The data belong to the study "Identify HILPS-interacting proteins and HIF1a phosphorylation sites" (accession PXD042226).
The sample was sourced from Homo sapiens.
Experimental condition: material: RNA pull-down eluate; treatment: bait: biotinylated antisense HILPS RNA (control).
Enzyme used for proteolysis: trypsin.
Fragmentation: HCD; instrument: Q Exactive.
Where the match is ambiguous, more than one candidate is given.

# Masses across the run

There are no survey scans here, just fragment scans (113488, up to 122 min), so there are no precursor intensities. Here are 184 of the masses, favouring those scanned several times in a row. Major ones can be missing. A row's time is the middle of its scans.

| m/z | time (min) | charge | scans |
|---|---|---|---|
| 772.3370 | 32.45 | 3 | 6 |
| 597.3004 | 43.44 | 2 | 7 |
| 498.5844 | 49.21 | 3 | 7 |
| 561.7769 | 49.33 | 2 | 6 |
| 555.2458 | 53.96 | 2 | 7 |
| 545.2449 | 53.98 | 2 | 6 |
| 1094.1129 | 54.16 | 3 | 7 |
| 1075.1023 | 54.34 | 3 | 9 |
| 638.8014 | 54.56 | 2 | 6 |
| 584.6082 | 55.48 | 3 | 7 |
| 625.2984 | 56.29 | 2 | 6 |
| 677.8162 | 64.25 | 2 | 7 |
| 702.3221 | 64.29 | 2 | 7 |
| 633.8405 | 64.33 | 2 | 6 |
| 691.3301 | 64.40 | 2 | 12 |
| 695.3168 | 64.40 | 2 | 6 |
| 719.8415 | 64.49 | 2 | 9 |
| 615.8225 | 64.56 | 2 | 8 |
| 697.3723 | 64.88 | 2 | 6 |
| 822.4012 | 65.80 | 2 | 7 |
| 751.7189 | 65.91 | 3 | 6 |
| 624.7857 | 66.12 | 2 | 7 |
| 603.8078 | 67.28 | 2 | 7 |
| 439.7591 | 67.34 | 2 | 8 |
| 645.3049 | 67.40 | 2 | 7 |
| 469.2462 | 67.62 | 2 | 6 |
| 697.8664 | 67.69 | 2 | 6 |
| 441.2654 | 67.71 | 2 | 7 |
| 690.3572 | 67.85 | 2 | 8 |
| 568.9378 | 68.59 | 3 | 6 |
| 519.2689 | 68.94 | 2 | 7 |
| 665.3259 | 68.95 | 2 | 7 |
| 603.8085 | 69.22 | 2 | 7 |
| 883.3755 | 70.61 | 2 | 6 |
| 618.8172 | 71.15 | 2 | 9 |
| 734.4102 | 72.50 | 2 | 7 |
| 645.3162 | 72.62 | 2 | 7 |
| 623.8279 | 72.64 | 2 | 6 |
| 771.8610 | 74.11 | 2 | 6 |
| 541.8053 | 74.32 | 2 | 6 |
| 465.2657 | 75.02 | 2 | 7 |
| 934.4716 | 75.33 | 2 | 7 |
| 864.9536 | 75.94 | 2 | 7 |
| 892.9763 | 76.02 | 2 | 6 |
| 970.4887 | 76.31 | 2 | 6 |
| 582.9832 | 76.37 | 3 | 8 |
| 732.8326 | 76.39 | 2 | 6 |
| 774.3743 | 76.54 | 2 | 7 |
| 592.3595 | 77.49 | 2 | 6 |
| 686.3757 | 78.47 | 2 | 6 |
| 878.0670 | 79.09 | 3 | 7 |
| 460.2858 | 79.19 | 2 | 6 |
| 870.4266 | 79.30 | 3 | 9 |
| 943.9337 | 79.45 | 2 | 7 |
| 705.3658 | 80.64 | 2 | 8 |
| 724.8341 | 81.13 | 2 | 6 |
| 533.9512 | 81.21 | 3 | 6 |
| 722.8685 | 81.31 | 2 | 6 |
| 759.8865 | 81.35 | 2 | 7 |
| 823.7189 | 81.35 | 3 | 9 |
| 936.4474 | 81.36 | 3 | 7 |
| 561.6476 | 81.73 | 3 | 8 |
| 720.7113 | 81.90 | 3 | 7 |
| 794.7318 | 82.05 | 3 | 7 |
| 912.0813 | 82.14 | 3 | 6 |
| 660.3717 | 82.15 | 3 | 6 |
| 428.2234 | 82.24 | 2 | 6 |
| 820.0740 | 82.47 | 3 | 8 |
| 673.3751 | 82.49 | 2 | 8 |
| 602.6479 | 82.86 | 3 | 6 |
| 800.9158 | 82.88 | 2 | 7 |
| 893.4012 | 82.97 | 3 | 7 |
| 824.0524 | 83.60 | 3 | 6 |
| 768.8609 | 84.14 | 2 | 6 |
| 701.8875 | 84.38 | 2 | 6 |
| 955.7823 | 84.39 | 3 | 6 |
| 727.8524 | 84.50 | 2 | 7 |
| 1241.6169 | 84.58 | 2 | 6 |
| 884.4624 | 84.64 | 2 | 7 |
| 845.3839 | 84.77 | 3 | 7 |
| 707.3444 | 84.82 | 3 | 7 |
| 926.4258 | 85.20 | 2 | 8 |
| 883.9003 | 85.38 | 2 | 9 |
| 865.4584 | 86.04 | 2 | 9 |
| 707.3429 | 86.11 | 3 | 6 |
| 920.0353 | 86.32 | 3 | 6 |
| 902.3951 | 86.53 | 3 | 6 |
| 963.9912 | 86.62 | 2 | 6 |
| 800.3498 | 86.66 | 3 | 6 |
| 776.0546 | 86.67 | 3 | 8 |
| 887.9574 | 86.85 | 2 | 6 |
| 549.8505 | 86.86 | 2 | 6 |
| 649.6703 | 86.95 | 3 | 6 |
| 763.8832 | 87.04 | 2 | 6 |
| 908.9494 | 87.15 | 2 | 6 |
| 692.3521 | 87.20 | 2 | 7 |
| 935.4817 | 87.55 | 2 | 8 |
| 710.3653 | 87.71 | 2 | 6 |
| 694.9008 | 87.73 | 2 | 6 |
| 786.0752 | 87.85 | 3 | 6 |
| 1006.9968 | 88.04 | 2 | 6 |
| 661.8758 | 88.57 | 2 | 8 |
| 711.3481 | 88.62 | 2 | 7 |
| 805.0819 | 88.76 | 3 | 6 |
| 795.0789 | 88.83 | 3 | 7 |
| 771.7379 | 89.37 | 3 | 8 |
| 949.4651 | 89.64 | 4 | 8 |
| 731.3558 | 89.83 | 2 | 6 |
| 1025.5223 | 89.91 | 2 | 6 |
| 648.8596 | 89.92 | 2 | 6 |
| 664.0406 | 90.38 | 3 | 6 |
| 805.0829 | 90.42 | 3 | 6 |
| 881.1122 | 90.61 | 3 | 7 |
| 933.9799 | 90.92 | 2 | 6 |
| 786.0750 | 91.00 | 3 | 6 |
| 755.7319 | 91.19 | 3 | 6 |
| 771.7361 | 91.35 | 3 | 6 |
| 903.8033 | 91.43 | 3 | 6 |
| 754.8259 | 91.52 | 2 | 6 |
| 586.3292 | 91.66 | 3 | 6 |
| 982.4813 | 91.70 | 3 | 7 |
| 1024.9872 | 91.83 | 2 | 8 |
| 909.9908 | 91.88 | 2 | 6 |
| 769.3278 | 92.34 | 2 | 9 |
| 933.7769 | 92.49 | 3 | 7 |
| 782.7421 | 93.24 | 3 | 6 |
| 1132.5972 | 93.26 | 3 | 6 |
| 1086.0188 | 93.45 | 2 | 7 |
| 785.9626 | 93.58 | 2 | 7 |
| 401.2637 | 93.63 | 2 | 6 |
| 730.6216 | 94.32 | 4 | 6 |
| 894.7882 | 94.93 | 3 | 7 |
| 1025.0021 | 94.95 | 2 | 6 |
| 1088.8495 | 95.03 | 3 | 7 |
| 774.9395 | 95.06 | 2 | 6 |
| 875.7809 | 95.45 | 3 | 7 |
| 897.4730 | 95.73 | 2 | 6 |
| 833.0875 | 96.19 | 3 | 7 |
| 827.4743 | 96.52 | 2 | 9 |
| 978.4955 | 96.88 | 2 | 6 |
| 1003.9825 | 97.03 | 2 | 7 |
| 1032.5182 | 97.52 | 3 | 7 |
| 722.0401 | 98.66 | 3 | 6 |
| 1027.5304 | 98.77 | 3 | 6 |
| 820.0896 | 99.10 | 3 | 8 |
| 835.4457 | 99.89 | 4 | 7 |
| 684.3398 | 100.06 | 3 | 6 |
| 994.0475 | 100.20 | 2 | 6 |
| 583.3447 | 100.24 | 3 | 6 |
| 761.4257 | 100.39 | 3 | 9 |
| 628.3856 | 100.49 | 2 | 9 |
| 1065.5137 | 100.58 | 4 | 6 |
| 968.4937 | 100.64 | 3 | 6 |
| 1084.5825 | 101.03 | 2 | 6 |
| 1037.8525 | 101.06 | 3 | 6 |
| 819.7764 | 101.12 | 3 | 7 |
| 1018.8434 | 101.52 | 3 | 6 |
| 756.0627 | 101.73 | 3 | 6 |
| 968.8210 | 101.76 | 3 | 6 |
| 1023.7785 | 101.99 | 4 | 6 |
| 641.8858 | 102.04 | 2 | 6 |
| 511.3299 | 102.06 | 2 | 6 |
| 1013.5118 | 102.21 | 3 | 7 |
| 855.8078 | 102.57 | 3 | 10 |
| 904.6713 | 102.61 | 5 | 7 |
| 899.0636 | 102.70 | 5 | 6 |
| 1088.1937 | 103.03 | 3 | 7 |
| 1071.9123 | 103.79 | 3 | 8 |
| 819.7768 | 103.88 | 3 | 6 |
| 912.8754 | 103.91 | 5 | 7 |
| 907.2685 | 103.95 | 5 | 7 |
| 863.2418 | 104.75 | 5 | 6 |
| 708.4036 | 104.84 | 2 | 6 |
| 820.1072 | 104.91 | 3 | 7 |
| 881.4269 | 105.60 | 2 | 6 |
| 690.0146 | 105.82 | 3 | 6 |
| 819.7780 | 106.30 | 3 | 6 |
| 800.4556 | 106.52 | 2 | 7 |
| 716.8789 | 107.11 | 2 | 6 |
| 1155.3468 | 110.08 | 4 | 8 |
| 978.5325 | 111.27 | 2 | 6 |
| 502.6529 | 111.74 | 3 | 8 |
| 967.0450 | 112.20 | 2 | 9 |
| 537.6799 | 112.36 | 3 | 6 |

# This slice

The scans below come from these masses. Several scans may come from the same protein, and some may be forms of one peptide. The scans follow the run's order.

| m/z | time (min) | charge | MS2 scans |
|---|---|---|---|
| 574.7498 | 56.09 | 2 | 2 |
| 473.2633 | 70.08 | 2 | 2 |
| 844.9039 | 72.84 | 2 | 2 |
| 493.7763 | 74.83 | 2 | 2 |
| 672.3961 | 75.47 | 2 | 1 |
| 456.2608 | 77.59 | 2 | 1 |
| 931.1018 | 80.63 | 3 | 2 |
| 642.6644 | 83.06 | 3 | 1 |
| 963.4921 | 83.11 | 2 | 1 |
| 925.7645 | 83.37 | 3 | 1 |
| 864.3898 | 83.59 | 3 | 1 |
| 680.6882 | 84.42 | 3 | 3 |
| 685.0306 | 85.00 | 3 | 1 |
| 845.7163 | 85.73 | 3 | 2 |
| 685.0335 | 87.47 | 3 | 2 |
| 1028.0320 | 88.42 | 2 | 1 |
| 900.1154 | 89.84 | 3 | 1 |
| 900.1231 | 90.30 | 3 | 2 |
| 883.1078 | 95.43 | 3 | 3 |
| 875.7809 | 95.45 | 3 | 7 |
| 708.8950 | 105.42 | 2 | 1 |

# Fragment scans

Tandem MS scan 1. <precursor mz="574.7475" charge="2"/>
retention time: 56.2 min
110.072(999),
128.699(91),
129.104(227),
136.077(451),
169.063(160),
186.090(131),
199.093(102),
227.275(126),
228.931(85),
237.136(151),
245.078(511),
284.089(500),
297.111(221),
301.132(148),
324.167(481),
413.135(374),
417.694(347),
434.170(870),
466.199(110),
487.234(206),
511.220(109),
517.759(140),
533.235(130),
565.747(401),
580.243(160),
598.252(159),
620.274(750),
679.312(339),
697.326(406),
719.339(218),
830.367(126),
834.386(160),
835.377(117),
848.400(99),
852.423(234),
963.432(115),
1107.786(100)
Shortlist:
  QGDEVSVHYD | confident, 99%
Source protein: Methylcrotonoyl-CoA carboxylase subunit alpha, mitochondrial (MCCC1, Q96RQ3)
Peak identities: 110.07 (imm H); 136.08 (imm Y); 169.06 (b2-NH3); 186.09 (b2); 237.14 (VH internal); 245.08 (DE internal); 284.09 (b3-NH3); 297.11 (y2); 301.13 (HY internal); 324.17 (SVH internal); 413.14 (b4-NH3); 417.69 (b8-H2O++); 434.17 (y3); 487.23 (SVHY internal); 511.22 (b5-H2O); 533.24 (y4); 565.75 (parent-H2O++); 598.25 (b6-H2O); 620.27 (y5); 697.33 (b7-H2O); 719.34 (y6); 830.37 (y7-H2O); 834.39 (b8-H2O); 835.38 (b8-NH3)

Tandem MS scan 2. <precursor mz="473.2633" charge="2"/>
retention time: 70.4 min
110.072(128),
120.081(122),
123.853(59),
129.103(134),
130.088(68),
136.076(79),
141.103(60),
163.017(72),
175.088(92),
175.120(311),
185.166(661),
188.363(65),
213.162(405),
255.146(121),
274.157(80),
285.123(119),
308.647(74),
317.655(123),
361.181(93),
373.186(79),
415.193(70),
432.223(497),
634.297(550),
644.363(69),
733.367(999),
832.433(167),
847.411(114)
Shortlist:
  LVVW[Oxidation]AADR | probable, 90%
Source protein: Methylcrotonoyl-CoA carboxylase subunit alpha, mitochondrial (MCCC1, Q96RQ3)
Peak identities: 175.12 (y1); 185.17 (a2); 213.16 (b2); 308.65 (y5-H2O++); 317.66 (y5++); 361.18 (y3); 373.19 (VW[Oxidation]A internal); 415.19 (y4-NH3); 432.22 (y4); 634.30 (y5); 733.37 (y6); 832.43 (y7)

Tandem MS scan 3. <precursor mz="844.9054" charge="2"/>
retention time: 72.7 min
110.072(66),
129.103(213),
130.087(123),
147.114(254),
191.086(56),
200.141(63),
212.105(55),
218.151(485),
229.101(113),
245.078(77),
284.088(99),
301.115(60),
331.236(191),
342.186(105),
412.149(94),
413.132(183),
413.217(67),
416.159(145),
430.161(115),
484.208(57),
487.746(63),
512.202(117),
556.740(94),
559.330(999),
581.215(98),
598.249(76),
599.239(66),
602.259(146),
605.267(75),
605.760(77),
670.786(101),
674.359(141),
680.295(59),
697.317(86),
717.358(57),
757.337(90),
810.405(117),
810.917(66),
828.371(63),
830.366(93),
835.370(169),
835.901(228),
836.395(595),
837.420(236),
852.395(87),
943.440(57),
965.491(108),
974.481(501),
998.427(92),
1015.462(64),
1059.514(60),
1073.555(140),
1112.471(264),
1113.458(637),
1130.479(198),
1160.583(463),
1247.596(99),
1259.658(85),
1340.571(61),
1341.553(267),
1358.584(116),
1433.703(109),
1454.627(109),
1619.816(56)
Against scan 1, the neutral mass is about 540.32 Da heavier. Shifted by that mass: scan 1's y2 to 837.42 (y7 here), y3 to 974.48 (y8 here), y4 to 1073.56 (y9 here), y5 to 1160.58 (y10 here), y6 to 1259.66 (y11 here).
Shortlist:
  QGDEVSVHYDPMIAK | confident, 99%
Source protein: Methylcrotonoyl-CoA carboxylase subunit alpha, mitochondrial (MCCC1, Q96RQ3)
Peak identities: 110.07 (imm H); 129.10 (y1-H2O); 130.09 (y1-NH3); 147.11 (y1); 200.14 (y2-H2O); 218.15 (y2); 229.10 (PM internal); 245.08 (DE internal); 284.09 (b3-NH3); 301.12 (b3); 331.24 (y3); 342.19 (PMI internal); 412.15 (b4-H2O); 413.13 (b4-NH3); 416.16 (HYD internal); 430.16 (b4); 487.75 (y8++); 512.20 (b5-NH3); 556.74 (b10-H2O++); 559.33 (y5); 598.25 (b6-H2O); 599.24 (b6-NH3); 605.27 (b11-H2O++); 605.76 (b11-NH3++); 670.79 (b12-H2O++); 674.36 (y6); 697.32 (b7-H2O); 835.37 (b8-NH3); 835.90 (parent-H2O++); 836.40 (parent-NH3++); 837.42 (y7); 852.40 (b8); 974.48 (y8); 998.43 (b9-NH3); 1015.46 (b9); 1073.56 (y9); 1112.47 (b10-H2O); 1113.46 (b10-NH3); 1130.48 (b10); 1160.58 (y10); 1259.66 (y11); 1340.57 (b12-H2O); 1341.55 (b12-NH3); 1358.58 (b12); 1454.63 (b13-NH3)

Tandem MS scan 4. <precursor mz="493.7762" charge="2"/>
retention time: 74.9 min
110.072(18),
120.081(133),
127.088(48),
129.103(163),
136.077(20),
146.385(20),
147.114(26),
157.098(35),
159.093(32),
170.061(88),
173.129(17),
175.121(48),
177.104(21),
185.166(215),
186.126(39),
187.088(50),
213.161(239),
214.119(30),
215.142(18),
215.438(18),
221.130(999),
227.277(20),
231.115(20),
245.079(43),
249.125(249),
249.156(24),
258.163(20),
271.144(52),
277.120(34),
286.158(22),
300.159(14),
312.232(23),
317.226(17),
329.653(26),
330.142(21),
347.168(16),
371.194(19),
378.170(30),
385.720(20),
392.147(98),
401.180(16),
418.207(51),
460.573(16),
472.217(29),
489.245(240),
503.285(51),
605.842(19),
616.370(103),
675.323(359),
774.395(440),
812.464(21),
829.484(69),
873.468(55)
Relative to scan 2, the neutral mass is about 41.03 Da heavier. Shared peaks include that scan's b2 and y1. Moved by the same mass: that scan's y5 to 675.32, y6 to 774.40, y7 to 873.47.
Shortlist:
  LVVWAAD[Carbamidomethyl]R | probable, 90%
Source protein: Methylcrotonoyl-CoA carboxylase subunit alpha, mitochondrial (MCCC1, Q96RQ3)
Peak identities: 159.09 (imm W); 175.12 (y1); 185.17 (a2); 213.16 (b2); 258.16 (VW-CO internal); 286.16 (VW internal); 312.23 (b3); 329.65 (y5-NH3++); 330.14 (y2-NH3); 347.17 (y2); 401.18 (y3-NH3); 418.21 (y3); 472.22 (y4-NH3); 489.25 (y4); 675.32 (y5); 774.40 (y6); 873.47 (y7)

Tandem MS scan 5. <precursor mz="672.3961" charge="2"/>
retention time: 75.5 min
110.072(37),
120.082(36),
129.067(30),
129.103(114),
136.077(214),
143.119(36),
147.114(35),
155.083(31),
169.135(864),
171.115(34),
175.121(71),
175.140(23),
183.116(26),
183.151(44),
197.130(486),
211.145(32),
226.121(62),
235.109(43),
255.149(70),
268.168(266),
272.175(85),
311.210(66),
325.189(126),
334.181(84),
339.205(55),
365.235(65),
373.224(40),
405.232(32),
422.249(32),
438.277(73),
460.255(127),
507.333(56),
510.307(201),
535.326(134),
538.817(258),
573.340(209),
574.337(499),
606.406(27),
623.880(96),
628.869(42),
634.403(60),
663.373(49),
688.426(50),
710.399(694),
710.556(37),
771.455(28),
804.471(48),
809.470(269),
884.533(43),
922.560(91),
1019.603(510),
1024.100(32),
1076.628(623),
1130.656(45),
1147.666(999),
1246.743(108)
Shortlist:
  PVAGPLVHLSTPR | confident, 99%
Source protein: Methylcrotonoyl-CoA carboxylase subunit alpha, mitochondrial (MCCC1, Q96RQ3)
Peak identities: 110.07 (imm H); 129.07 (AG internal); 143.12 (VA-CO internal); 155.08 (GP internal); 169.14 (a2); 171.12 (VA internal); 175.12 (y1); 183.15 (PL-CO internal); 197.13 (b2); 211.15 (PL internal); 226.12 (AGP internal); 255.15 (y2-NH3); 268.17 (b3); 272.18 (y2); 325.19 (b4); 339.21 (AGPL internal); 373.22 (y3); 422.25 (b5); 460.26 (y4); 507.33 (a6); 510.31 (y9++); 535.33 (b6); 538.82 (y10++); 573.34 (y5); 574.34 (y11++); 606.41 (a7); 634.40 (b7); 710.40 (y6); 771.46 (b8); 809.47 (y7); 884.53 (b9); 922.56 (y8); 1019.60 (y9); 1076.63 (y10); 1147.67 (y11); 1246.74 (y12)

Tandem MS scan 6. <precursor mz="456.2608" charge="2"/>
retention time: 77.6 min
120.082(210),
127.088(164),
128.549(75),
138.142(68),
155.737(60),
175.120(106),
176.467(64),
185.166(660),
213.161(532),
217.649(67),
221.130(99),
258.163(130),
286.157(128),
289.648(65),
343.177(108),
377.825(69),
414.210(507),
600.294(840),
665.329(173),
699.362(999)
Compared with scan 4, the neutral mass is about 75.03 Da lighter. The peaks in common include scan 4's b2 and y1. Moved by the same mass: that scan's y3 to 343.18, y4 to 414.21, y5 to 600.29, y6 to 699.36.
Shortlist:
  LVVWAAD[Dehydrated]R | probable, 85%
  other | unlikely, 15%
Source protein: Methylcrotonoyl-CoA carboxylase subunit alpha, mitochondrial (MCCC1, Q96RQ3)
Peak identities: 175.12 (y1); 185.17 (a2); 213.16 (b2); 258.16 (VW-CO internal); 286.16 (VW internal); 343.18 (y3); 414.21 (y4); 600.29 (y5); 699.36 (y6)

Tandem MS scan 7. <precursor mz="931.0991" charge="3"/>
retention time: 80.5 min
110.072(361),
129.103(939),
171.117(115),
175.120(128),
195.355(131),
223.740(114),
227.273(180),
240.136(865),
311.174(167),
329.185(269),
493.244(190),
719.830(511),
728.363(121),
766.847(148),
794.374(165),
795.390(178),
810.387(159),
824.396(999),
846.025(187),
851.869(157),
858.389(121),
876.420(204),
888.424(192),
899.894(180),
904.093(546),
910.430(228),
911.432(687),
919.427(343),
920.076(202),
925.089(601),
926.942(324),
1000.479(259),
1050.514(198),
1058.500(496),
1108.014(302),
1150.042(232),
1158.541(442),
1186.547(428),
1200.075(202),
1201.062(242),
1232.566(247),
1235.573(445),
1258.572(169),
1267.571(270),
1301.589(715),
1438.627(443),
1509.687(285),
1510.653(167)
Shortlist:
  EKAM[Oxidation]TDTFTLQAHDQFSPFSSSSGR | confident, 99%
Source protein: Methylcrotonoyl-CoA carboxylase subunit alpha, mitochondrial (MCCC1, Q96RQ3)
Peak identities: 110.07 (imm H); 175.12 (y1); 240.14 (b2-H2O); 311.17 (b3-H2O); 329.19 (b3); 493.24 (y5); 719.83 (y13++); 794.37 (b14-H2O++); 824.40 (y8); 858.39 (b15-H2O++); 876.42 (b8-CH4SO); 911.43 (y9); 925.09 (parent-H2O+++); 1050.51 (y19++); 1058.50 (y10); 1108.01 (y20++); 1150.04 (b20++); 1158.54 (y21++); 1186.55 (y11); 1235.57 (y23-CH4SO++); 1258.57 (y23-H2O++); 1267.57 (y23++); 1301.59 (y12); 1509.69 (y14)

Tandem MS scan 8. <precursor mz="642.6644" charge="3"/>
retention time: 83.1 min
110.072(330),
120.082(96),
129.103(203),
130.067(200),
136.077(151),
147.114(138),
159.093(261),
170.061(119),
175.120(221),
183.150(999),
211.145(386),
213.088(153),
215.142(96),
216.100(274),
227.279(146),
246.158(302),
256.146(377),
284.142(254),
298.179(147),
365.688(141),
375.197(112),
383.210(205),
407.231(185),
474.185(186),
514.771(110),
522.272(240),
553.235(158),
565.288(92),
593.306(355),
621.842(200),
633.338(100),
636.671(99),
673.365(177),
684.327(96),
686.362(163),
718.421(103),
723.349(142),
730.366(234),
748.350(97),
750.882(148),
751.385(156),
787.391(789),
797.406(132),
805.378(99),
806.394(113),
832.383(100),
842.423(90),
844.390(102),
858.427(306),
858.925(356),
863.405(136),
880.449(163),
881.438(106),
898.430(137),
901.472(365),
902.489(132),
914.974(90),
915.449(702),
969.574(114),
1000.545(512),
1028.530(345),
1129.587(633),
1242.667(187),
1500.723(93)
Shortlist:
  PLSQEEITLQGHAFEAR | confident, 99%
Source protein: Methylcrotonoyl-CoA carboxylase subunit alpha, mitochondrial (MCCC1, Q96RQ3)
Peak identities: 110.07 (imm H); 120.08 (imm F); 175.12 (y1); 183.15 (a2); 211.15 (b2); 215.14 (IT internal); 216.10 (SQ internal); 246.16 (y2); 298.18 (b3); 365.69 (y6++); 375.20 (y3); 474.19 (SQEE internal); 514.77 (y9++); 522.27 (y4); 565.29 (y10++); 593.31 (y5); 621.84 (y11++); 636.67 (parent-H2O+++); 684.33 (b6); 686.36 (y12++); 730.37 (y6); 750.88 (y13++); 751.39 (y13++ isotope); 787.39 (y7); 797.41 (b7); 806.39 (y14-NH3++); 858.43 (y15++); 858.93 (y15++ isotope); 880.45 (b8-H2O); 881.44 (b8-NH3); 898.43 (y8-NH3); 914.97 (y16++); 915.45 (y8); 1028.53 (y9); 1129.59 (y10); 1242.67 (y11)

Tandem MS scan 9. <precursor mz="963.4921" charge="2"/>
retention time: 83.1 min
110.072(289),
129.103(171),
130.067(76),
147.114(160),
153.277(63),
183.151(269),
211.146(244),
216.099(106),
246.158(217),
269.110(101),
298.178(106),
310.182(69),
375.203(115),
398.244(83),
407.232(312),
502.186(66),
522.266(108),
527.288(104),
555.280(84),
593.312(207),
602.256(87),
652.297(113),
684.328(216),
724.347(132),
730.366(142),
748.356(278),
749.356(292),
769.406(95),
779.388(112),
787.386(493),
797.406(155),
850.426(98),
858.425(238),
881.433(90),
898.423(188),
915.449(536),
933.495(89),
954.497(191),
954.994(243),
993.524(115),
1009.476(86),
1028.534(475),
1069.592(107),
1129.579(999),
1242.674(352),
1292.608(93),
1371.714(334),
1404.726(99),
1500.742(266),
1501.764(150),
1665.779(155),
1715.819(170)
The same neutral mass as scan 8, at another charge and at about the same time. Recurring here: scan 8's y5, y6, y7, y8, y9, y10, y11 and y15++.
Shortlist:
  PLSQEEITLQGHAFEAR | confident, 99%
Source protein: Methylcrotonoyl-CoA carboxylase subunit alpha, mitochondrial (MCCC1, Q96RQ3)
Peak identities: 110.07 (imm H); 183.15 (a2); 211.15 (b2); 216.10 (SQ internal); 246.16 (y2); 298.18 (b3); 375.20 (y3); 522.27 (y4); 527.29 (a5); 555.28 (b5); 593.31 (y5); 684.33 (b6); 730.37 (y6); 779.39 (b7-H2O); 787.39 (y7); 797.41 (b7); 858.43 (y15++); 881.43 (b8-NH3); 898.42 (y8-NH3); 915.45 (y8); 954.50 (parent-H2O++); 954.99 (parent-NH3++); 993.52 (b9-H2O); 1028.53 (y9); 1129.58 (y10); 1242.67 (y11); 1371.71 (y12); 1404.73 (b13); 1500.74 (y13); 1715.82 (y15)

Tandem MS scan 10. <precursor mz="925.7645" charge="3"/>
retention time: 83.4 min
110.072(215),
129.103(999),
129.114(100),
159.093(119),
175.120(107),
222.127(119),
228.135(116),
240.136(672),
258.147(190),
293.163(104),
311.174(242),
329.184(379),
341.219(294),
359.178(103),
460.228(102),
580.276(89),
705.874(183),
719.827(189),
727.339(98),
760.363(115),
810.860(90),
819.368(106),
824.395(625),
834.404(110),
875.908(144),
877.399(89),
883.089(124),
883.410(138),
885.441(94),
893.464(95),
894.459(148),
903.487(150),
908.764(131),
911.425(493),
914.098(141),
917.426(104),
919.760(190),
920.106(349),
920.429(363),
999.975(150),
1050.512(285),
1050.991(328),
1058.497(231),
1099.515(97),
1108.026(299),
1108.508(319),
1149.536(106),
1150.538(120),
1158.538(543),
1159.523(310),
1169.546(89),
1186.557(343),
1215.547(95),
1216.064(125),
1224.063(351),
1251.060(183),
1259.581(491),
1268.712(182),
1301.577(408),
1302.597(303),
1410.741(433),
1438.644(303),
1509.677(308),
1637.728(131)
Relative to scan 7, this peptide measures about 16.00 Da lighter. Recurring here: scan 7's y10, y11, y12, y13++, y14, y19++, y20++ and y21++. Moved by the same mass, divided by the ion's charge: that scan's y23++ to 1259.58.
Shortlist:
  EKAMTDTFTLQAHDQFSPFSSSSGR | confident, 99%
Source protein: Methylcrotonoyl-CoA carboxylase subunit alpha, mitochondrial (MCCC1, Q96RQ3)
Peak identities: 110.07 (imm H); 129.11 (imm R); 175.12 (y1); 240.14 (b2-H2O); 258.15 (b2); 311.17 (b3-H2O); 329.18 (b3); 460.23 (b4); 580.28 (y6); 719.83 (y13++); 727.34 (y7); 810.86 (y15-NH3++); 819.37 (y15++); 824.40 (y8); 875.91 (y16++); 911.43 (y9); 917.43 (y17-H2O++); 919.76 (parent-H2O+++); 920.11 (parent-NH3+++); 999.98 (y18++); 1050.51 (y19++); 1058.50 (y10); 1099.52 (y20-NH3++); 1108.03 (y20++); 1149.54 (y21-H2O++); 1158.54 (y21++); 1169.55 (y11-NH3); 1186.56 (y11); 1215.55 (y22-NH3++); 1224.06 (y22++); 1251.06 (y23-NH3++); 1259.58 (y23++); 1301.58 (y12); 1438.64 (y13); 1509.68 (y14); 1637.73 (y15)

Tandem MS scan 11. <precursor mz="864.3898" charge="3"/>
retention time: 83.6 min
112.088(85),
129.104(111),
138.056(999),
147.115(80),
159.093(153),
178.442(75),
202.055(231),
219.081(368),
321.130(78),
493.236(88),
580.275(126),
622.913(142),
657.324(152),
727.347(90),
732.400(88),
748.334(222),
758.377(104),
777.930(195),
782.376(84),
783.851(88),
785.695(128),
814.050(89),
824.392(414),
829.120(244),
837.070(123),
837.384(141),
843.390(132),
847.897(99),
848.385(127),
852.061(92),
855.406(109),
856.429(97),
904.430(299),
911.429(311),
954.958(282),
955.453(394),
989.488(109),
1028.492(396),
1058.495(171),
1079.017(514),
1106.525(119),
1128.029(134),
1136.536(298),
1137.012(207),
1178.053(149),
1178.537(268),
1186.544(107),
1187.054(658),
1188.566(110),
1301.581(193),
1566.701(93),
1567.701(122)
Against scan 7, this peptide measures about 200.13 Da lighter. Recurring here: that scan's y5, y8, y9, y10, y11 and y12.
Shortlist:
  AM[Oxidation]TDTFTLQAH[Carbamidomethyl]DQFSPFSSSSGR | probable, 85%
  other | unlikely, 15%
Source protein: Methylcrotonoyl-CoA carboxylase subunit alpha, mitochondrial (MCCC1, Q96RQ3)
Peak identities: 112.09 (imm R-NH3); 219.08 (b2); 493.24 (y5); 580.28 (y6); 727.35 (y7); 748.33 (y13++); 783.85 (y14++); 824.39 (y8); 847.90 (y15++); 904.43 (y16++); 911.43 (y9); 954.96 (y17++); 955.45 (y17++ isotope); 1028.49 (y18++); 1058.50 (y10); 1079.02 (y19++); 1128.03 (y20-NH3++); 1136.54 (y20++); 1137.01 (b20++); 1178.05 (y21-H2O++); 1178.54 (y21-NH3++); 1186.54 (y11); 1187.05 (y21++); 1301.58 (y12); 1566.70 (y14); 1567.70 (y14 isotope)

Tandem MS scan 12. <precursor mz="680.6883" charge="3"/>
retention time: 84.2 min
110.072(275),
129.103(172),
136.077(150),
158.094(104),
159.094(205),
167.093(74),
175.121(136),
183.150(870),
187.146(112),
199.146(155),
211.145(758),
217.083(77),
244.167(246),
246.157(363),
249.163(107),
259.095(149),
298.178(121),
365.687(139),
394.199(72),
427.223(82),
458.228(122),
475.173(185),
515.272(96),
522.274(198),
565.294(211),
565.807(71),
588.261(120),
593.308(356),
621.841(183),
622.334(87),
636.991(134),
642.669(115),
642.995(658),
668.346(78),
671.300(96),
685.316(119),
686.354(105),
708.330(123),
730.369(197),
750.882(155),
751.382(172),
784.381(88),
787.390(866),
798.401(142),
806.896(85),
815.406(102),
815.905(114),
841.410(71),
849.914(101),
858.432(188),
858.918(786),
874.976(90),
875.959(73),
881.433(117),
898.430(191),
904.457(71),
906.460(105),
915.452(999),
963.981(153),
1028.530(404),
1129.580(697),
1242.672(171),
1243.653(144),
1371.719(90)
Against scan 8, the neutral mass is about 114.07 Da heavier. The peaks in common include scan 8's y8, y9, y10, y10++, y11, y11++, y12++ and y13++. Shifted by that mass: that scan's b6 to 798.40 (b7 here).
Shortlist:
  IPLSQ[Deamidated]EEITLQGHAFEAR | confident, 98%
Source protein: Methylcrotonoyl-CoA carboxylase subunit alpha, mitochondrial (MCCC1, Q96RQ3)
Peak identities: 110.07 (imm H); 158.09 (y1-NH3); 175.12 (y1); 183.15 (a2); 211.15 (b2); 217.08 (SQ[Deamidated] internal); 246.16 (y2); 259.10 (Q[Deamidated]E internal); 298.18 (PLS internal); 365.69 (y6++); 394.20 (y7++); 427.22 (PLSQ[Deamidated] internal); 458.23 (y8++); 475.17 (SQ[Deamidated]EE internal); 522.27 (y4); 565.29 (y10++); 593.31 (y5); 621.84 (y11++); 643.00 (y17+++); 686.35 (y12++); 730.37 (y6); 750.88 (y13++); 751.38 (b14-NH3++); 787.39 (y7); 798.40 (b7); 806.90 (y14-NH3++); 815.41 (y14++); 815.91 (y14++ isotope); 849.91 (y15-H2O++); 858.92 (y15++); 898.43 (y8-NH3); 906.46 (y16-H2O++); 915.45 (y8); 963.98 (y17++); 1028.53 (y9); 1129.58 (y10); 1242.67 (y11); 1371.72 (y12)

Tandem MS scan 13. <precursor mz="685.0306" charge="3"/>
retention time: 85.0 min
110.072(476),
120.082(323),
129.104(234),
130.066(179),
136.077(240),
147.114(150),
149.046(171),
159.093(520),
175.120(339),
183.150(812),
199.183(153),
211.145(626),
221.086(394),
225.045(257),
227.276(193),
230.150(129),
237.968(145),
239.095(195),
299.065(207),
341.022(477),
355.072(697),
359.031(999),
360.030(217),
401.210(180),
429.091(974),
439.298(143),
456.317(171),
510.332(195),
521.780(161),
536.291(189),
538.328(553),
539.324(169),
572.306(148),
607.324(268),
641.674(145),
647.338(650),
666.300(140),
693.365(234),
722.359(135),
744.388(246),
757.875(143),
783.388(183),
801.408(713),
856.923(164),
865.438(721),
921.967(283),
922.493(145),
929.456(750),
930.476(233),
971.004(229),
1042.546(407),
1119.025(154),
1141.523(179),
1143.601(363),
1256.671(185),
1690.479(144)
Compared with scan 12, this peptide measures about 13.03 Da heavier. Shared peaks include scan 12's b2 and y1. Moved by the same mass, divided by the ion's charge: that scan's y15++ to 865.44, y17+++ to 647.34.
Shortlist:
  IPLSQEEITLQGHAFE[Methyl]AR | probable, 85%
  other | unlikely, 15%
Source protein: Methylcrotonoyl-CoA carboxylase subunit alpha, mitochondrial (MCCC1, Q96RQ3)
Peak identities: 110.07 (imm H); 120.08 (imm F); 175.12 (y1); 183.15 (a2); 211.15 (b2); 401.21 (y7++); 521.78 (y9++); 536.29 (y4); 539.32 (b5); 572.31 (y10++); 607.32 (y5); 647.34 (y17+++); 693.37 (y12++); 744.39 (y6); 757.88 (y13++); 783.39 (y7-H2O); 801.41 (y7); 856.92 (y15-NH3++); 865.44 (y15++); 921.97 (y16++); 929.46 (y8); 1042.55 (y9); 1143.60 (y10); 1256.67 (y11)

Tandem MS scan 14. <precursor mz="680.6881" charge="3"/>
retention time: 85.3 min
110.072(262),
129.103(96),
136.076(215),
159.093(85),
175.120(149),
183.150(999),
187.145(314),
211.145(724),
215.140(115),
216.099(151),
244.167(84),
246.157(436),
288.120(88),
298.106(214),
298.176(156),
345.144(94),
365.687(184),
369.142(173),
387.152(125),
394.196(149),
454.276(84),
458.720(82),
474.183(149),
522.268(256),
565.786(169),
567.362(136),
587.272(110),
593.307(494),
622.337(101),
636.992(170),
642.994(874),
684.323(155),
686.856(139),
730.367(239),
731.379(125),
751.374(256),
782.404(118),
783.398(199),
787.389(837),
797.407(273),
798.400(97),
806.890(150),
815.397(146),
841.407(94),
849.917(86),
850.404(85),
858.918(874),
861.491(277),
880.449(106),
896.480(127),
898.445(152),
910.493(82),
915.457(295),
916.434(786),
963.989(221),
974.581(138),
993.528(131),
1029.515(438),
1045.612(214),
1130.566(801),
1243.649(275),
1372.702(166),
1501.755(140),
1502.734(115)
Same precursor as scan 12. A modification may sit on another residue here, which would move the fragments between the two sites. Recurring here: scan 12's y6, y6++, y7, y7++, y14++, y15++, y17++ and y17+++.
Shortlist:
  IPLSQEEITLQ[Deamidated]GHAFEAR | confident, 99%
Source protein: Methylcrotonoyl-CoA carboxylase subunit alpha, mitochondrial (MCCC1, Q96RQ3)
Peak identities: 110.07 (imm H); 175.12 (y1); 183.15 (a2); 187.15 (IT-CO internal); 211.15 (b2); 215.14 (IT internal); 216.10 (SQ internal); 246.16 (y2); 298.18 (PLS internal); 345.14 (SQE internal); 365.69 (y6++); 369.14 (QEE-H2O internal); 387.15 (QEE internal); 394.20 (y7++); 458.72 (y8++); 474.18 (SQEE internal); 522.27 (y4); 565.79 (y10++); 593.31 (y5); 642.99 (y17+++); 684.32 (PLSQEE internal); 686.86 (y12++); 730.37 (y6); 751.37 (y13++); 787.39 (y7); 797.41 (b7); 806.89 (y14-NH3++); 815.40 (y14++); 849.92 (y15-H2O++); 850.40 (y15-NH3++); 858.92 (y15++); 910.49 (b8); 915.46 (y16++); 916.43 (y8); 963.99 (y17++); 993.53 (b9-H2O); 1029.52 (y9); 1130.57 (y10); 1243.65 (y11); 1372.70 (y12)

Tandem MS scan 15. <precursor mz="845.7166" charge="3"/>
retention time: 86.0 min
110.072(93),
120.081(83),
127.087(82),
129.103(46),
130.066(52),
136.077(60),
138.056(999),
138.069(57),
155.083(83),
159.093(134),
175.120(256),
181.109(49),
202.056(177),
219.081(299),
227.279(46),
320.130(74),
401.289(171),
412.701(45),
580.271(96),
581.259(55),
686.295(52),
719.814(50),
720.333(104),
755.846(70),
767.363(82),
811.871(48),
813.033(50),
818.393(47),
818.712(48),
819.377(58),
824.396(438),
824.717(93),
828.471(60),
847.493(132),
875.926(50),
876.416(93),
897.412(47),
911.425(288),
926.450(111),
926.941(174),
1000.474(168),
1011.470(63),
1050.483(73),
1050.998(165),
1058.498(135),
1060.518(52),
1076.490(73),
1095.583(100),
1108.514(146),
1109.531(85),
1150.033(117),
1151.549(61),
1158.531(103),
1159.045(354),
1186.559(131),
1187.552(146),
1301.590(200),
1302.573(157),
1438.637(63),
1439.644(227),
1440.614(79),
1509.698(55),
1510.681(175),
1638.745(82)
Against scan 11, this peptide measures about 56.02 Da lighter. Recurring here: that scan's b2, y6, y8, y9 and y10. Moved by the same mass, divided by the ion's charge: scan 11's y13++ to 720.33, y14 to 1510.68, y14++ to 755.85, y16++ to 876.42, y17++ to 926.94.
Shortlist:
  AM[Oxidation]TDTFTLQAHDQ[Deamidated]FSPFSSSSGR | probable, 95%
Source protein: Methylcrotonoyl-CoA carboxylase subunit alpha, mitochondrial (MCCC1, Q96RQ3)
Peak identities: 110.07 (imm H); 120.08 (imm F); 155.08 (b2-CH4SO); 175.12 (y1); 219.08 (b2); 320.13 (b3); 412.70 (y8++); 580.27 (y6); 720.33 (y13++); 755.85 (y14++); 824.40 (y8); 876.42 (y16++); 897.41 (b8); 911.43 (y9); 926.94 (y17++); 1000.47 (y18++); 1051.00 (y19++); 1058.50 (y10); 1108.51 (y20++); 1150.03 (y21-H2O++); 1159.05 (y21++); 1187.55 (y11); 1302.57 (y12); 1439.64 (y13); 1510.68 (y14); 1638.75 (y15)

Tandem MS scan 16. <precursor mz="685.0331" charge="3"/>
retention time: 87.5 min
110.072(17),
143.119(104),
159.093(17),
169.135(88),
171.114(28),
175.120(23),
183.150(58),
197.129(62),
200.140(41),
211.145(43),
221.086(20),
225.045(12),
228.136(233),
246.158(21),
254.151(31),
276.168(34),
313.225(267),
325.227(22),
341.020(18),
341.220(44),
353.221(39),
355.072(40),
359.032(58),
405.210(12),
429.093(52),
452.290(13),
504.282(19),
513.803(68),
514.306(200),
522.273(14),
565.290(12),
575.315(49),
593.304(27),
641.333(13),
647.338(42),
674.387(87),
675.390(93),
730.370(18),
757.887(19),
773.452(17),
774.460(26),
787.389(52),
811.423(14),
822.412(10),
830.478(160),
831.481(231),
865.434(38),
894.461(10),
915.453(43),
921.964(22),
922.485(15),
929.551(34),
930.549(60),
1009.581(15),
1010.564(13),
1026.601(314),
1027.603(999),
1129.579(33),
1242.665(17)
Shortlist:
  IPLSQE[Methyl]EITLQGHAFEAR | unlikely, 20%
  IPLSQEE[Methyl]ITLQGHAFEAR | unlikely, 20%
  other | possible, 60%
Source protein: Methylcrotonoyl-CoA carboxylase subunit alpha, mitochondrial (MCCC1, Q96RQ3), if the peptide is right
Peak identities (top candidate): 110.07 (imm H); 175.12 (y1); 183.15 (a2); 211.15 (b2); 246.16 (y2); 522.27 (y4); 565.29 (y10++); 593.30 (y5); 647.34 (y17+++); 730.37 (y6); 757.89 (y13++); 787.39 (y7); 811.42 (b7); 865.43 (y15++); 915.45 (y8); 1129.58 (y10); 1242.67 (y11)

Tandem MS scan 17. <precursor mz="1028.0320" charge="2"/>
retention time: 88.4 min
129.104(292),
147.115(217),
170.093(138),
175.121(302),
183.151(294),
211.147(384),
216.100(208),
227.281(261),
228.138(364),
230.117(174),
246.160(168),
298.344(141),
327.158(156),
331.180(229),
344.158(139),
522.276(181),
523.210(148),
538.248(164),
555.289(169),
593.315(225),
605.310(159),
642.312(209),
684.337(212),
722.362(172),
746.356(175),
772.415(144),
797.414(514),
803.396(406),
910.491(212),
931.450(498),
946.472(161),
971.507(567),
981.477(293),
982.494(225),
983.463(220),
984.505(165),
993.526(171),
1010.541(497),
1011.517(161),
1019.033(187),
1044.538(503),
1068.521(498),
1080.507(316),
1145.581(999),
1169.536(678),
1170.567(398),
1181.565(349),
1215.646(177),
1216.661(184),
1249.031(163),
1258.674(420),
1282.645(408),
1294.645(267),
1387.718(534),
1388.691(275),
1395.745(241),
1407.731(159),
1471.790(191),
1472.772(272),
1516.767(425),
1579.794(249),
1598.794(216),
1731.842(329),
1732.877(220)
Relative to scan 13, this peptide measures about 1.98 Da heavier. The peaks in common include that scan's b2 and y1. Shifted by that mass: scan 13's y6 to 746.36, y7 to 803.40, y8 to 931.45, y9 to 1044.54, y10 to 1145.58.
Shortlist:
  IPLSQEEITLQGH[Oxidation]AFEAR | probable, 90%
Source protein: Methylcrotonoyl-CoA carboxylase subunit alpha, mitochondrial (MCCC1, Q96RQ3)
Peak identities: 175.12 (y1); 183.15 (a2); 211.15 (b2); 246.16 (y2); 522.28 (y4); 555.29 (PLSQE internal); 593.32 (y5); 746.36 (y6); 797.41 (b7); 803.40 (y7); 910.49 (b8); 931.45 (y8); 971.51 (y17++); 993.53 (b9-H2O); 1019.03 (parent-H2O++); 1044.54 (y9); 1145.58 (y10); 1258.67 (y11); 1387.72 (y12); 1516.77 (y13); 1731.84 (y15)

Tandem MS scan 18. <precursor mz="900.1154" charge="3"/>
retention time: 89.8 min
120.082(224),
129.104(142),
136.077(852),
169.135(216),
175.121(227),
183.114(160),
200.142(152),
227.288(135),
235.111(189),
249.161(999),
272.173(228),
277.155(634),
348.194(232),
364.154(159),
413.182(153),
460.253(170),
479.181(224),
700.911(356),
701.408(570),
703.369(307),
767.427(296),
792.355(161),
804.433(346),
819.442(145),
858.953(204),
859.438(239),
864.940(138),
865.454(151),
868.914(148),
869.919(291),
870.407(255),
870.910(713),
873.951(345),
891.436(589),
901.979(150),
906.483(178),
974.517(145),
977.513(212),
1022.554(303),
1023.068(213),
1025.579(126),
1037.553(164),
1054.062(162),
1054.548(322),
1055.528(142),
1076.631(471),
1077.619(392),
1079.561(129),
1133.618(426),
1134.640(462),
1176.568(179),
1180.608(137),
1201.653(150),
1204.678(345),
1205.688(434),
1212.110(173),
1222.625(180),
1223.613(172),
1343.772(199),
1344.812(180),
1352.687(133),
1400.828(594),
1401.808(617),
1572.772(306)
Shortlist:
  IYAEDPSNNFM[Oxidation]PVAGPLVH[Carbamidomethyl]LSTPR | unlikely, 35%
  other | likely, 65%
Source protein: Methylcrotonoyl-CoA carboxylase subunit alpha, mitochondrial (MCCC1, Q96RQ3), if the peptide is right
Peak identities: 120.08 (imm F); 136.08 (imm Y); 175.12 (y1); 249.16 (a2); 272.17 (y2); 277.16 (b2); 348.19 (b3); 364.15 (YAE internal); 413.18 (PSNN internal); 460.25 (y4); 479.18 (YAED internal); 700.91 (y13++); 701.41 (y13++ isotope); 767.43 (y6); 1054.06 (y19++); 1076.63 (y9); 1204.68 (y11); 1205.69 (y11 isotope); 1400.83 (y13)

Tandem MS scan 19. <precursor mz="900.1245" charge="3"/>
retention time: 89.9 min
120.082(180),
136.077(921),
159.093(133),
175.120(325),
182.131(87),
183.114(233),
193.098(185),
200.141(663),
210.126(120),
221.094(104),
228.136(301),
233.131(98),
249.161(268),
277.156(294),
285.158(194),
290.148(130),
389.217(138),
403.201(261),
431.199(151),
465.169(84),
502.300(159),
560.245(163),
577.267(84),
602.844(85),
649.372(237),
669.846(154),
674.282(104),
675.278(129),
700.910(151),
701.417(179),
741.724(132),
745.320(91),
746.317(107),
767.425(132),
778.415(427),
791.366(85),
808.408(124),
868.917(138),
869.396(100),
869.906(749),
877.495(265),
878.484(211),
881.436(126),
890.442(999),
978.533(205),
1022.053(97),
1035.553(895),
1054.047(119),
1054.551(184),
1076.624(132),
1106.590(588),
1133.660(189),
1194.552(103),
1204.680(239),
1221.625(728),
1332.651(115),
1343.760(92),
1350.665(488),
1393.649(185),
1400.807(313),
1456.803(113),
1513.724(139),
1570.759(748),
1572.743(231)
Shortlist:
  IYAEDPSNNFM[Oxidation]PVAGPLVH[Carbamidomethyl]LSTPR | unlikely, 35%
  other | likely, 65%
Source protein: Methylcrotonoyl-CoA carboxylase subunit alpha, mitochondrial (MCCC1, Q96RQ3), if the peptide is right
Peak identities: 120.08 (imm F); 136.08 (imm Y); 175.12 (y1); 228.14 (VAG internal); 249.16 (a2); 277.16 (b2); 602.84 (y11++); 700.91 (y13++); 701.42 (y13++ isotope); 767.43 (y6); 1022.05 (y19-CH4SO++); 1054.05 (y19++); 1054.55 (y19++ isotope); 1076.62 (y9); 1133.66 (y10); 1204.68 (y11); 1400.81 (y13)

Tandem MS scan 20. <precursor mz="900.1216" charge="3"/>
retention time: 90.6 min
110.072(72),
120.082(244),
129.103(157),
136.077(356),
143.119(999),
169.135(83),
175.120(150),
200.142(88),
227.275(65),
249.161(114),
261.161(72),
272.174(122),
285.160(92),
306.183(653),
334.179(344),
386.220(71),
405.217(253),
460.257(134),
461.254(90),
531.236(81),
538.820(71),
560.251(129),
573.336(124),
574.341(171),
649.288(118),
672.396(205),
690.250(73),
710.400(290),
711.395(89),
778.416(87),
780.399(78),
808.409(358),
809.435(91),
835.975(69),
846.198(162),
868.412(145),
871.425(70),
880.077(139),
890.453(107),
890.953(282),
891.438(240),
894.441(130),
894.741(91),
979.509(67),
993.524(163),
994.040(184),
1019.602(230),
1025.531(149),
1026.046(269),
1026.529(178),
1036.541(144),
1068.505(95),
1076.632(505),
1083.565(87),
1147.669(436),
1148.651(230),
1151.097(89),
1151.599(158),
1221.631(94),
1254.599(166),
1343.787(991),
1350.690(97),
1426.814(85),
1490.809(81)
Relative to scan 5, the neutral mass is about 1354.57 Da heavier. Recurring here: scan 5's y4, y5, y6, y9, y10, y10++, y11 and y11++.
Shortlist:
  [Carbamidomethyl]-IYAEDPSNNFM[Oxidation]PVAGPLVHLSTPR | likely, 65%
  other | unlikely, 35%
Source protein: Methylcrotonoyl-CoA carboxylase subunit alpha, mitochondrial (MCCC1, Q96RQ3), if the peptide is right
Peak identities: 110.07 (imm H); 120.08 (imm F); 136.08 (imm Y); 143.12 (a1); 175.12 (y1); 272.17 (y2); 306.18 (a2); 334.18 (b2); 405.22 (b3); 460.26 (y4); 538.82 (y10++); 560.25 (PSNNF internal); 573.34 (y5); 574.34 (y11++); 649.29 (b5); 672.40 (y13++); 710.40 (y6); 894.44 (parent-NH3+++); 1019.60 (y9); 1025.53 (y19++); 1076.63 (y10); 1147.67 (y11); 1343.79 (y13); 1490.81 (y14)

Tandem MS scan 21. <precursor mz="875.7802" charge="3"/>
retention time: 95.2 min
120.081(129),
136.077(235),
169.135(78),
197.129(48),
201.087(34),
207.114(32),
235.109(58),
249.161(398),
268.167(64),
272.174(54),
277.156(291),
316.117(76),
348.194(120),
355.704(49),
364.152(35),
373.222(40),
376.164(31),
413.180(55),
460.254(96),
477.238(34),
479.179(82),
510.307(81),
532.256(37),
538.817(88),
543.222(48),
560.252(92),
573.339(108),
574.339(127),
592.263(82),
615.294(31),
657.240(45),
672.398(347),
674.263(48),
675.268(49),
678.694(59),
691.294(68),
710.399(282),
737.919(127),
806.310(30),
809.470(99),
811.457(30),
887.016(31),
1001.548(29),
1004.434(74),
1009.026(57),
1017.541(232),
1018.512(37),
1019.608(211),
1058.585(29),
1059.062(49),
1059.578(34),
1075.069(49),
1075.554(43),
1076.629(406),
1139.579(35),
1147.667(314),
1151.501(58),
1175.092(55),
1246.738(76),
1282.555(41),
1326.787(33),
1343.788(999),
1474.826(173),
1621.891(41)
Relative to scan 5, this peptide measures about 1281.54 Da heavier. The peaks in common include that scan's y7, y9, y9++, y10, y10++, y11, y11++ and y12.
Shortlist:
  IYAEDPSNNFMPVAGPLVHLSTPR | confident, 99%
Source protein: Methylcrotonoyl-CoA carboxylase subunit alpha, mitochondrial (MCCC1, Q96RQ3)
Peak identities: 120.08 (imm F); 136.08 (imm Y); 169.14 (PV-CO internal); 197.13 (PV internal); 201.09 (AE internal); 207.11 (YA-CO internal); 235.11 (YA internal); 249.16 (a2); 268.17 (PVA internal); 272.17 (y2); 277.16 (b2); 316.12 (AED internal); 348.19 (b3); 355.70 (y6++); 364.15 (YAE internal); 373.22 (y3); 376.16 (NNF internal); 413.18 (PSNN internal); 460.25 (y4); 477.24 (b4); 479.18 (YAED internal); 510.31 (y9++); 538.82 (y10++); 560.25 (PSNNF internal); 573.34 (y5); 574.34 (y11++); 592.26 (b5); 672.40 (y13++); 691.29 (PSNNFM internal); 710.40 (y6); 737.92 (y14++); 809.47 (y7); 811.46 (y15++); 1004.43 (b9); 1009.03 (y19-NH3++); 1017.54 (y19++); 1019.61 (y9); 1076.63 (y10); 1139.58 (y21++); 1147.67 (y11); 1151.50 (b10); 1175.09 (y22++); 1246.74 (y12); 1282.56 (b11); 1343.79 (y13); 1474.83 (y14); 1621.89 (y15)

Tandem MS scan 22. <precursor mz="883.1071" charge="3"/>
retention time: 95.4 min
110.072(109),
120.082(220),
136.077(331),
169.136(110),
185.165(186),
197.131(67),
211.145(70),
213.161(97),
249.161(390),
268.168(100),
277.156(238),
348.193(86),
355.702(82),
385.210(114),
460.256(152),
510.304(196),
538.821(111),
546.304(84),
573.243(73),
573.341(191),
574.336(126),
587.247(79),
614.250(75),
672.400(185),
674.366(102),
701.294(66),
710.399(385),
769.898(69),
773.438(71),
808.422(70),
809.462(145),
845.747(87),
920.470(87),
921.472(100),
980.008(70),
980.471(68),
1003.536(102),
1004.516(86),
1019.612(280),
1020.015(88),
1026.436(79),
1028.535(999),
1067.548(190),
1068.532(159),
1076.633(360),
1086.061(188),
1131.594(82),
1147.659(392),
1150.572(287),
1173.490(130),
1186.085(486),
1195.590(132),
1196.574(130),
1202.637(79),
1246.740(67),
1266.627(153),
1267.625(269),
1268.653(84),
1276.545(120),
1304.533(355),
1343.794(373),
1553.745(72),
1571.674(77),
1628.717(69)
Relative to scan 21, this peptide measures about 21.98 Da heavier. Shared peaks include that scan's y9++, y10, y10++, y11, y11++, y12, y13 and y13++. Shifted by that mass, divided by the ion's charge: scan 21's b5 to 614.25, b9 to 1026.44, b10 to 1173.49, b11 to 1304.53, y21++ to 1150.57.
Shortlist:
  IYAEDPSNNFMPVAGPLVHLSTPR and a sodium ion in place of a proton (+21.982 Da), position not fixed by the fragments | probable, 90%
Source protein: Methylcrotonoyl-CoA carboxylase subunit alpha, mitochondrial (MCCC1, Q96RQ3)
Peak identities: 110.07 (imm H); 120.08 (imm F); 136.08 (imm Y); 169.14 (PV-CO internal); 185.17 (LV-CO internal); 197.13 (PV internal); 211.15 (PL internal); 213.16 (LV internal); 249.16 (a2); 268.17 (PVA internal); 277.16 (b2); 348.19 (b3); 355.70 (y6++); 460.26 (y4); 510.30 (y9++); 538.82 (y10++); 573.34 (y5); 574.34 (y11++); 614.25 (b5); 672.40 (y13++); 710.40 (y6); 809.46 (y7); 1019.61 (y9); 1026.44 (b9); 1076.63 (y10); 1147.66 (y11); 1150.57 (y21++); 1173.49 (b10); 1186.09 (y22++); 1246.74 (y12); 1267.63 (y23++); 1276.55 (a11); 1304.53 (b11); 1343.79 (y13); 1571.67 (b14); 1628.72 (b15)

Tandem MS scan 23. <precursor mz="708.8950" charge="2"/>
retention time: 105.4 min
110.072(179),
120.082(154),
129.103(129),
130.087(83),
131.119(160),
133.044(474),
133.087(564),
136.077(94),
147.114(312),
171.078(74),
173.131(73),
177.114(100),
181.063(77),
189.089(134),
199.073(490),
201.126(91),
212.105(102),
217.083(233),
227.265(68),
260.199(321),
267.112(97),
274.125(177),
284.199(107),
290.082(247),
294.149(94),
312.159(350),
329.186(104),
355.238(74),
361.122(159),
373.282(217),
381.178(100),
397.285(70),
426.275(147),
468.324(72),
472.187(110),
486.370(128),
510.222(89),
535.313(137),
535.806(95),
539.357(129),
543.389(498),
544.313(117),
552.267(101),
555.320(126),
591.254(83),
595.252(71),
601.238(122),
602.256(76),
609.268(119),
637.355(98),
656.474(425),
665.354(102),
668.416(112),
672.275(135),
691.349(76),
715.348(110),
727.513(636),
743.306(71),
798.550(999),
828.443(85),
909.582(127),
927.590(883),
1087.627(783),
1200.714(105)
Shortlist:
  ESLC[Carbamidomethyl]Q[Deamidated]AALGLILK | confident, 99%
Source protein: Methylcrotonoyl-CoA carboxylase subunit alpha, mitochondrial (MCCC1, Q96RQ3)
Peak identities: 129.10 (y1-H2O); 130.09 (y1-NH3); 133.04 (imm C(cam)); 147.11 (y1); 173.13 (SL-CO internal); 189.09 (a2); 199.07 (b2-H2O); 201.13 (SL internal); 217.08 (b2); 260.20 (y2); 274.13 (LC[Carbamidomethyl] internal); 284.20 (LGL internal); 290.08 (C[Carbamidomethyl]Q[Deamidated] internal); 312.16 (b3-H2O); 355.24 (ALGL internal); 361.12 (C[Carbamidomethyl]Q[Deamidated]A internal); 373.28 (y3); 397.29 (LGLI internal); 472.19 (b4-H2O); 486.37 (y4); 535.81 (y10-NH3++); 543.39 (y5); 544.31 (y10++); 601.24 (b5-H2O); 656.47 (y6); 672.28 (b6-H2O); 727.51 (y7); 743.31 (b7-H2O); 798.55 (y8); 927.59 (y9); 1087.63 (y10); 1200.71 (y11)

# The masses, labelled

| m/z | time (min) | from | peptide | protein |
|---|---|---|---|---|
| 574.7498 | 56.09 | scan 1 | QGDEVSVHYD | MCCC1 |
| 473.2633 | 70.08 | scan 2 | LVVW[Oxidation]AADR | MCCC1 |
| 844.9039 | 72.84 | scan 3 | QGDEVSVHYDPMIAK | MCCC1 |
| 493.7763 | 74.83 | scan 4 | LVVWAAD[Carbamidomethyl]R | MCCC1 |
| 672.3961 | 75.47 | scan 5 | PVAGPLVHLSTPR | MCCC1 |
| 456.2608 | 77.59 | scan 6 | LVVWAAD[Dehydrated]R | MCCC1 |
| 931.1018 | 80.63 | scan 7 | EKAM[Oxidation]TDTFTLQAHDQFSPFSSSSGR | MCCC1 |
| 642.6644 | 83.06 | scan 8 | PLSQEEITLQGHAFEAR | MCCC1 |
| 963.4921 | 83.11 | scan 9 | PLSQEEITLQGHAFEAR | MCCC1 |
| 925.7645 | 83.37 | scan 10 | EKAMTDTFTLQAHDQFSPFSSSSGR | MCCC1 |
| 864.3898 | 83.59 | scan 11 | AM[Oxidation]TDTFTLQAH[Carbamidomethyl]DQFSPFSSSSGR | MCCC1 |
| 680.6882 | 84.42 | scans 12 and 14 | IPLSQEEITLQ[Deamidated]GHAFEAR | MCCC1 |
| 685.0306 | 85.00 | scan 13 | IPLSQEEITLQGHAFE[Methyl]AR | MCCC1 |
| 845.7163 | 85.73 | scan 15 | AM[Oxidation]TDTFTLQAHDQ[Deamidated]FSPFSSSSGR | MCCC1 |
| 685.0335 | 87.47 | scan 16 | IPLSQE[Methyl]EITLQGHAFEAR (only a guess) | MCCC1, if the peptide is right |
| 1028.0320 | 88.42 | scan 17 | IPLSQEEITLQGH[Oxidation]AFEAR | MCCC1 |
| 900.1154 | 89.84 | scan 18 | IYAEDPSNNFM[Oxidation]PVAGPLVH[Carbamidomethyl]LSTPR (only a guess) | MCCC1, if the peptide is right |
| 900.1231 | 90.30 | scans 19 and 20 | [Carbamidomethyl]-IYAEDPSNNFM[Oxidation]PVAGPLVHLSTPR (uncertain) | MCCC1, if the peptide is right |
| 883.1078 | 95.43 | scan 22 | IYAEDPSNNFMPVAGPLVHLSTPR with a sodium ion in place of a proton (+21.982 Da) (unlocalised) | MCCC1 |
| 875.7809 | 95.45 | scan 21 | IYAEDPSNNFMPVAGPLVHLSTPR | MCCC1 |
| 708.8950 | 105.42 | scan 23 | ESLC[Carbamidomethyl]Q[Deamidated]AALGLILK | MCCC1 |

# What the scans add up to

- Scans 1, 2, 3, 4, 5, 6, 7, 8, 9, 10, 11, 12, 13, 14, 15, 17, 21, 22 and 23: 10 peptides of Methylcrotonoyl-CoA carboxylase subunit alpha, mitochondrial (MCCC1, Q96RQ3). These scans cover residues 368-409, 422-444 and 506-543 of its 725 residues. Scans 16, 18, 19 and 20 may belong here too.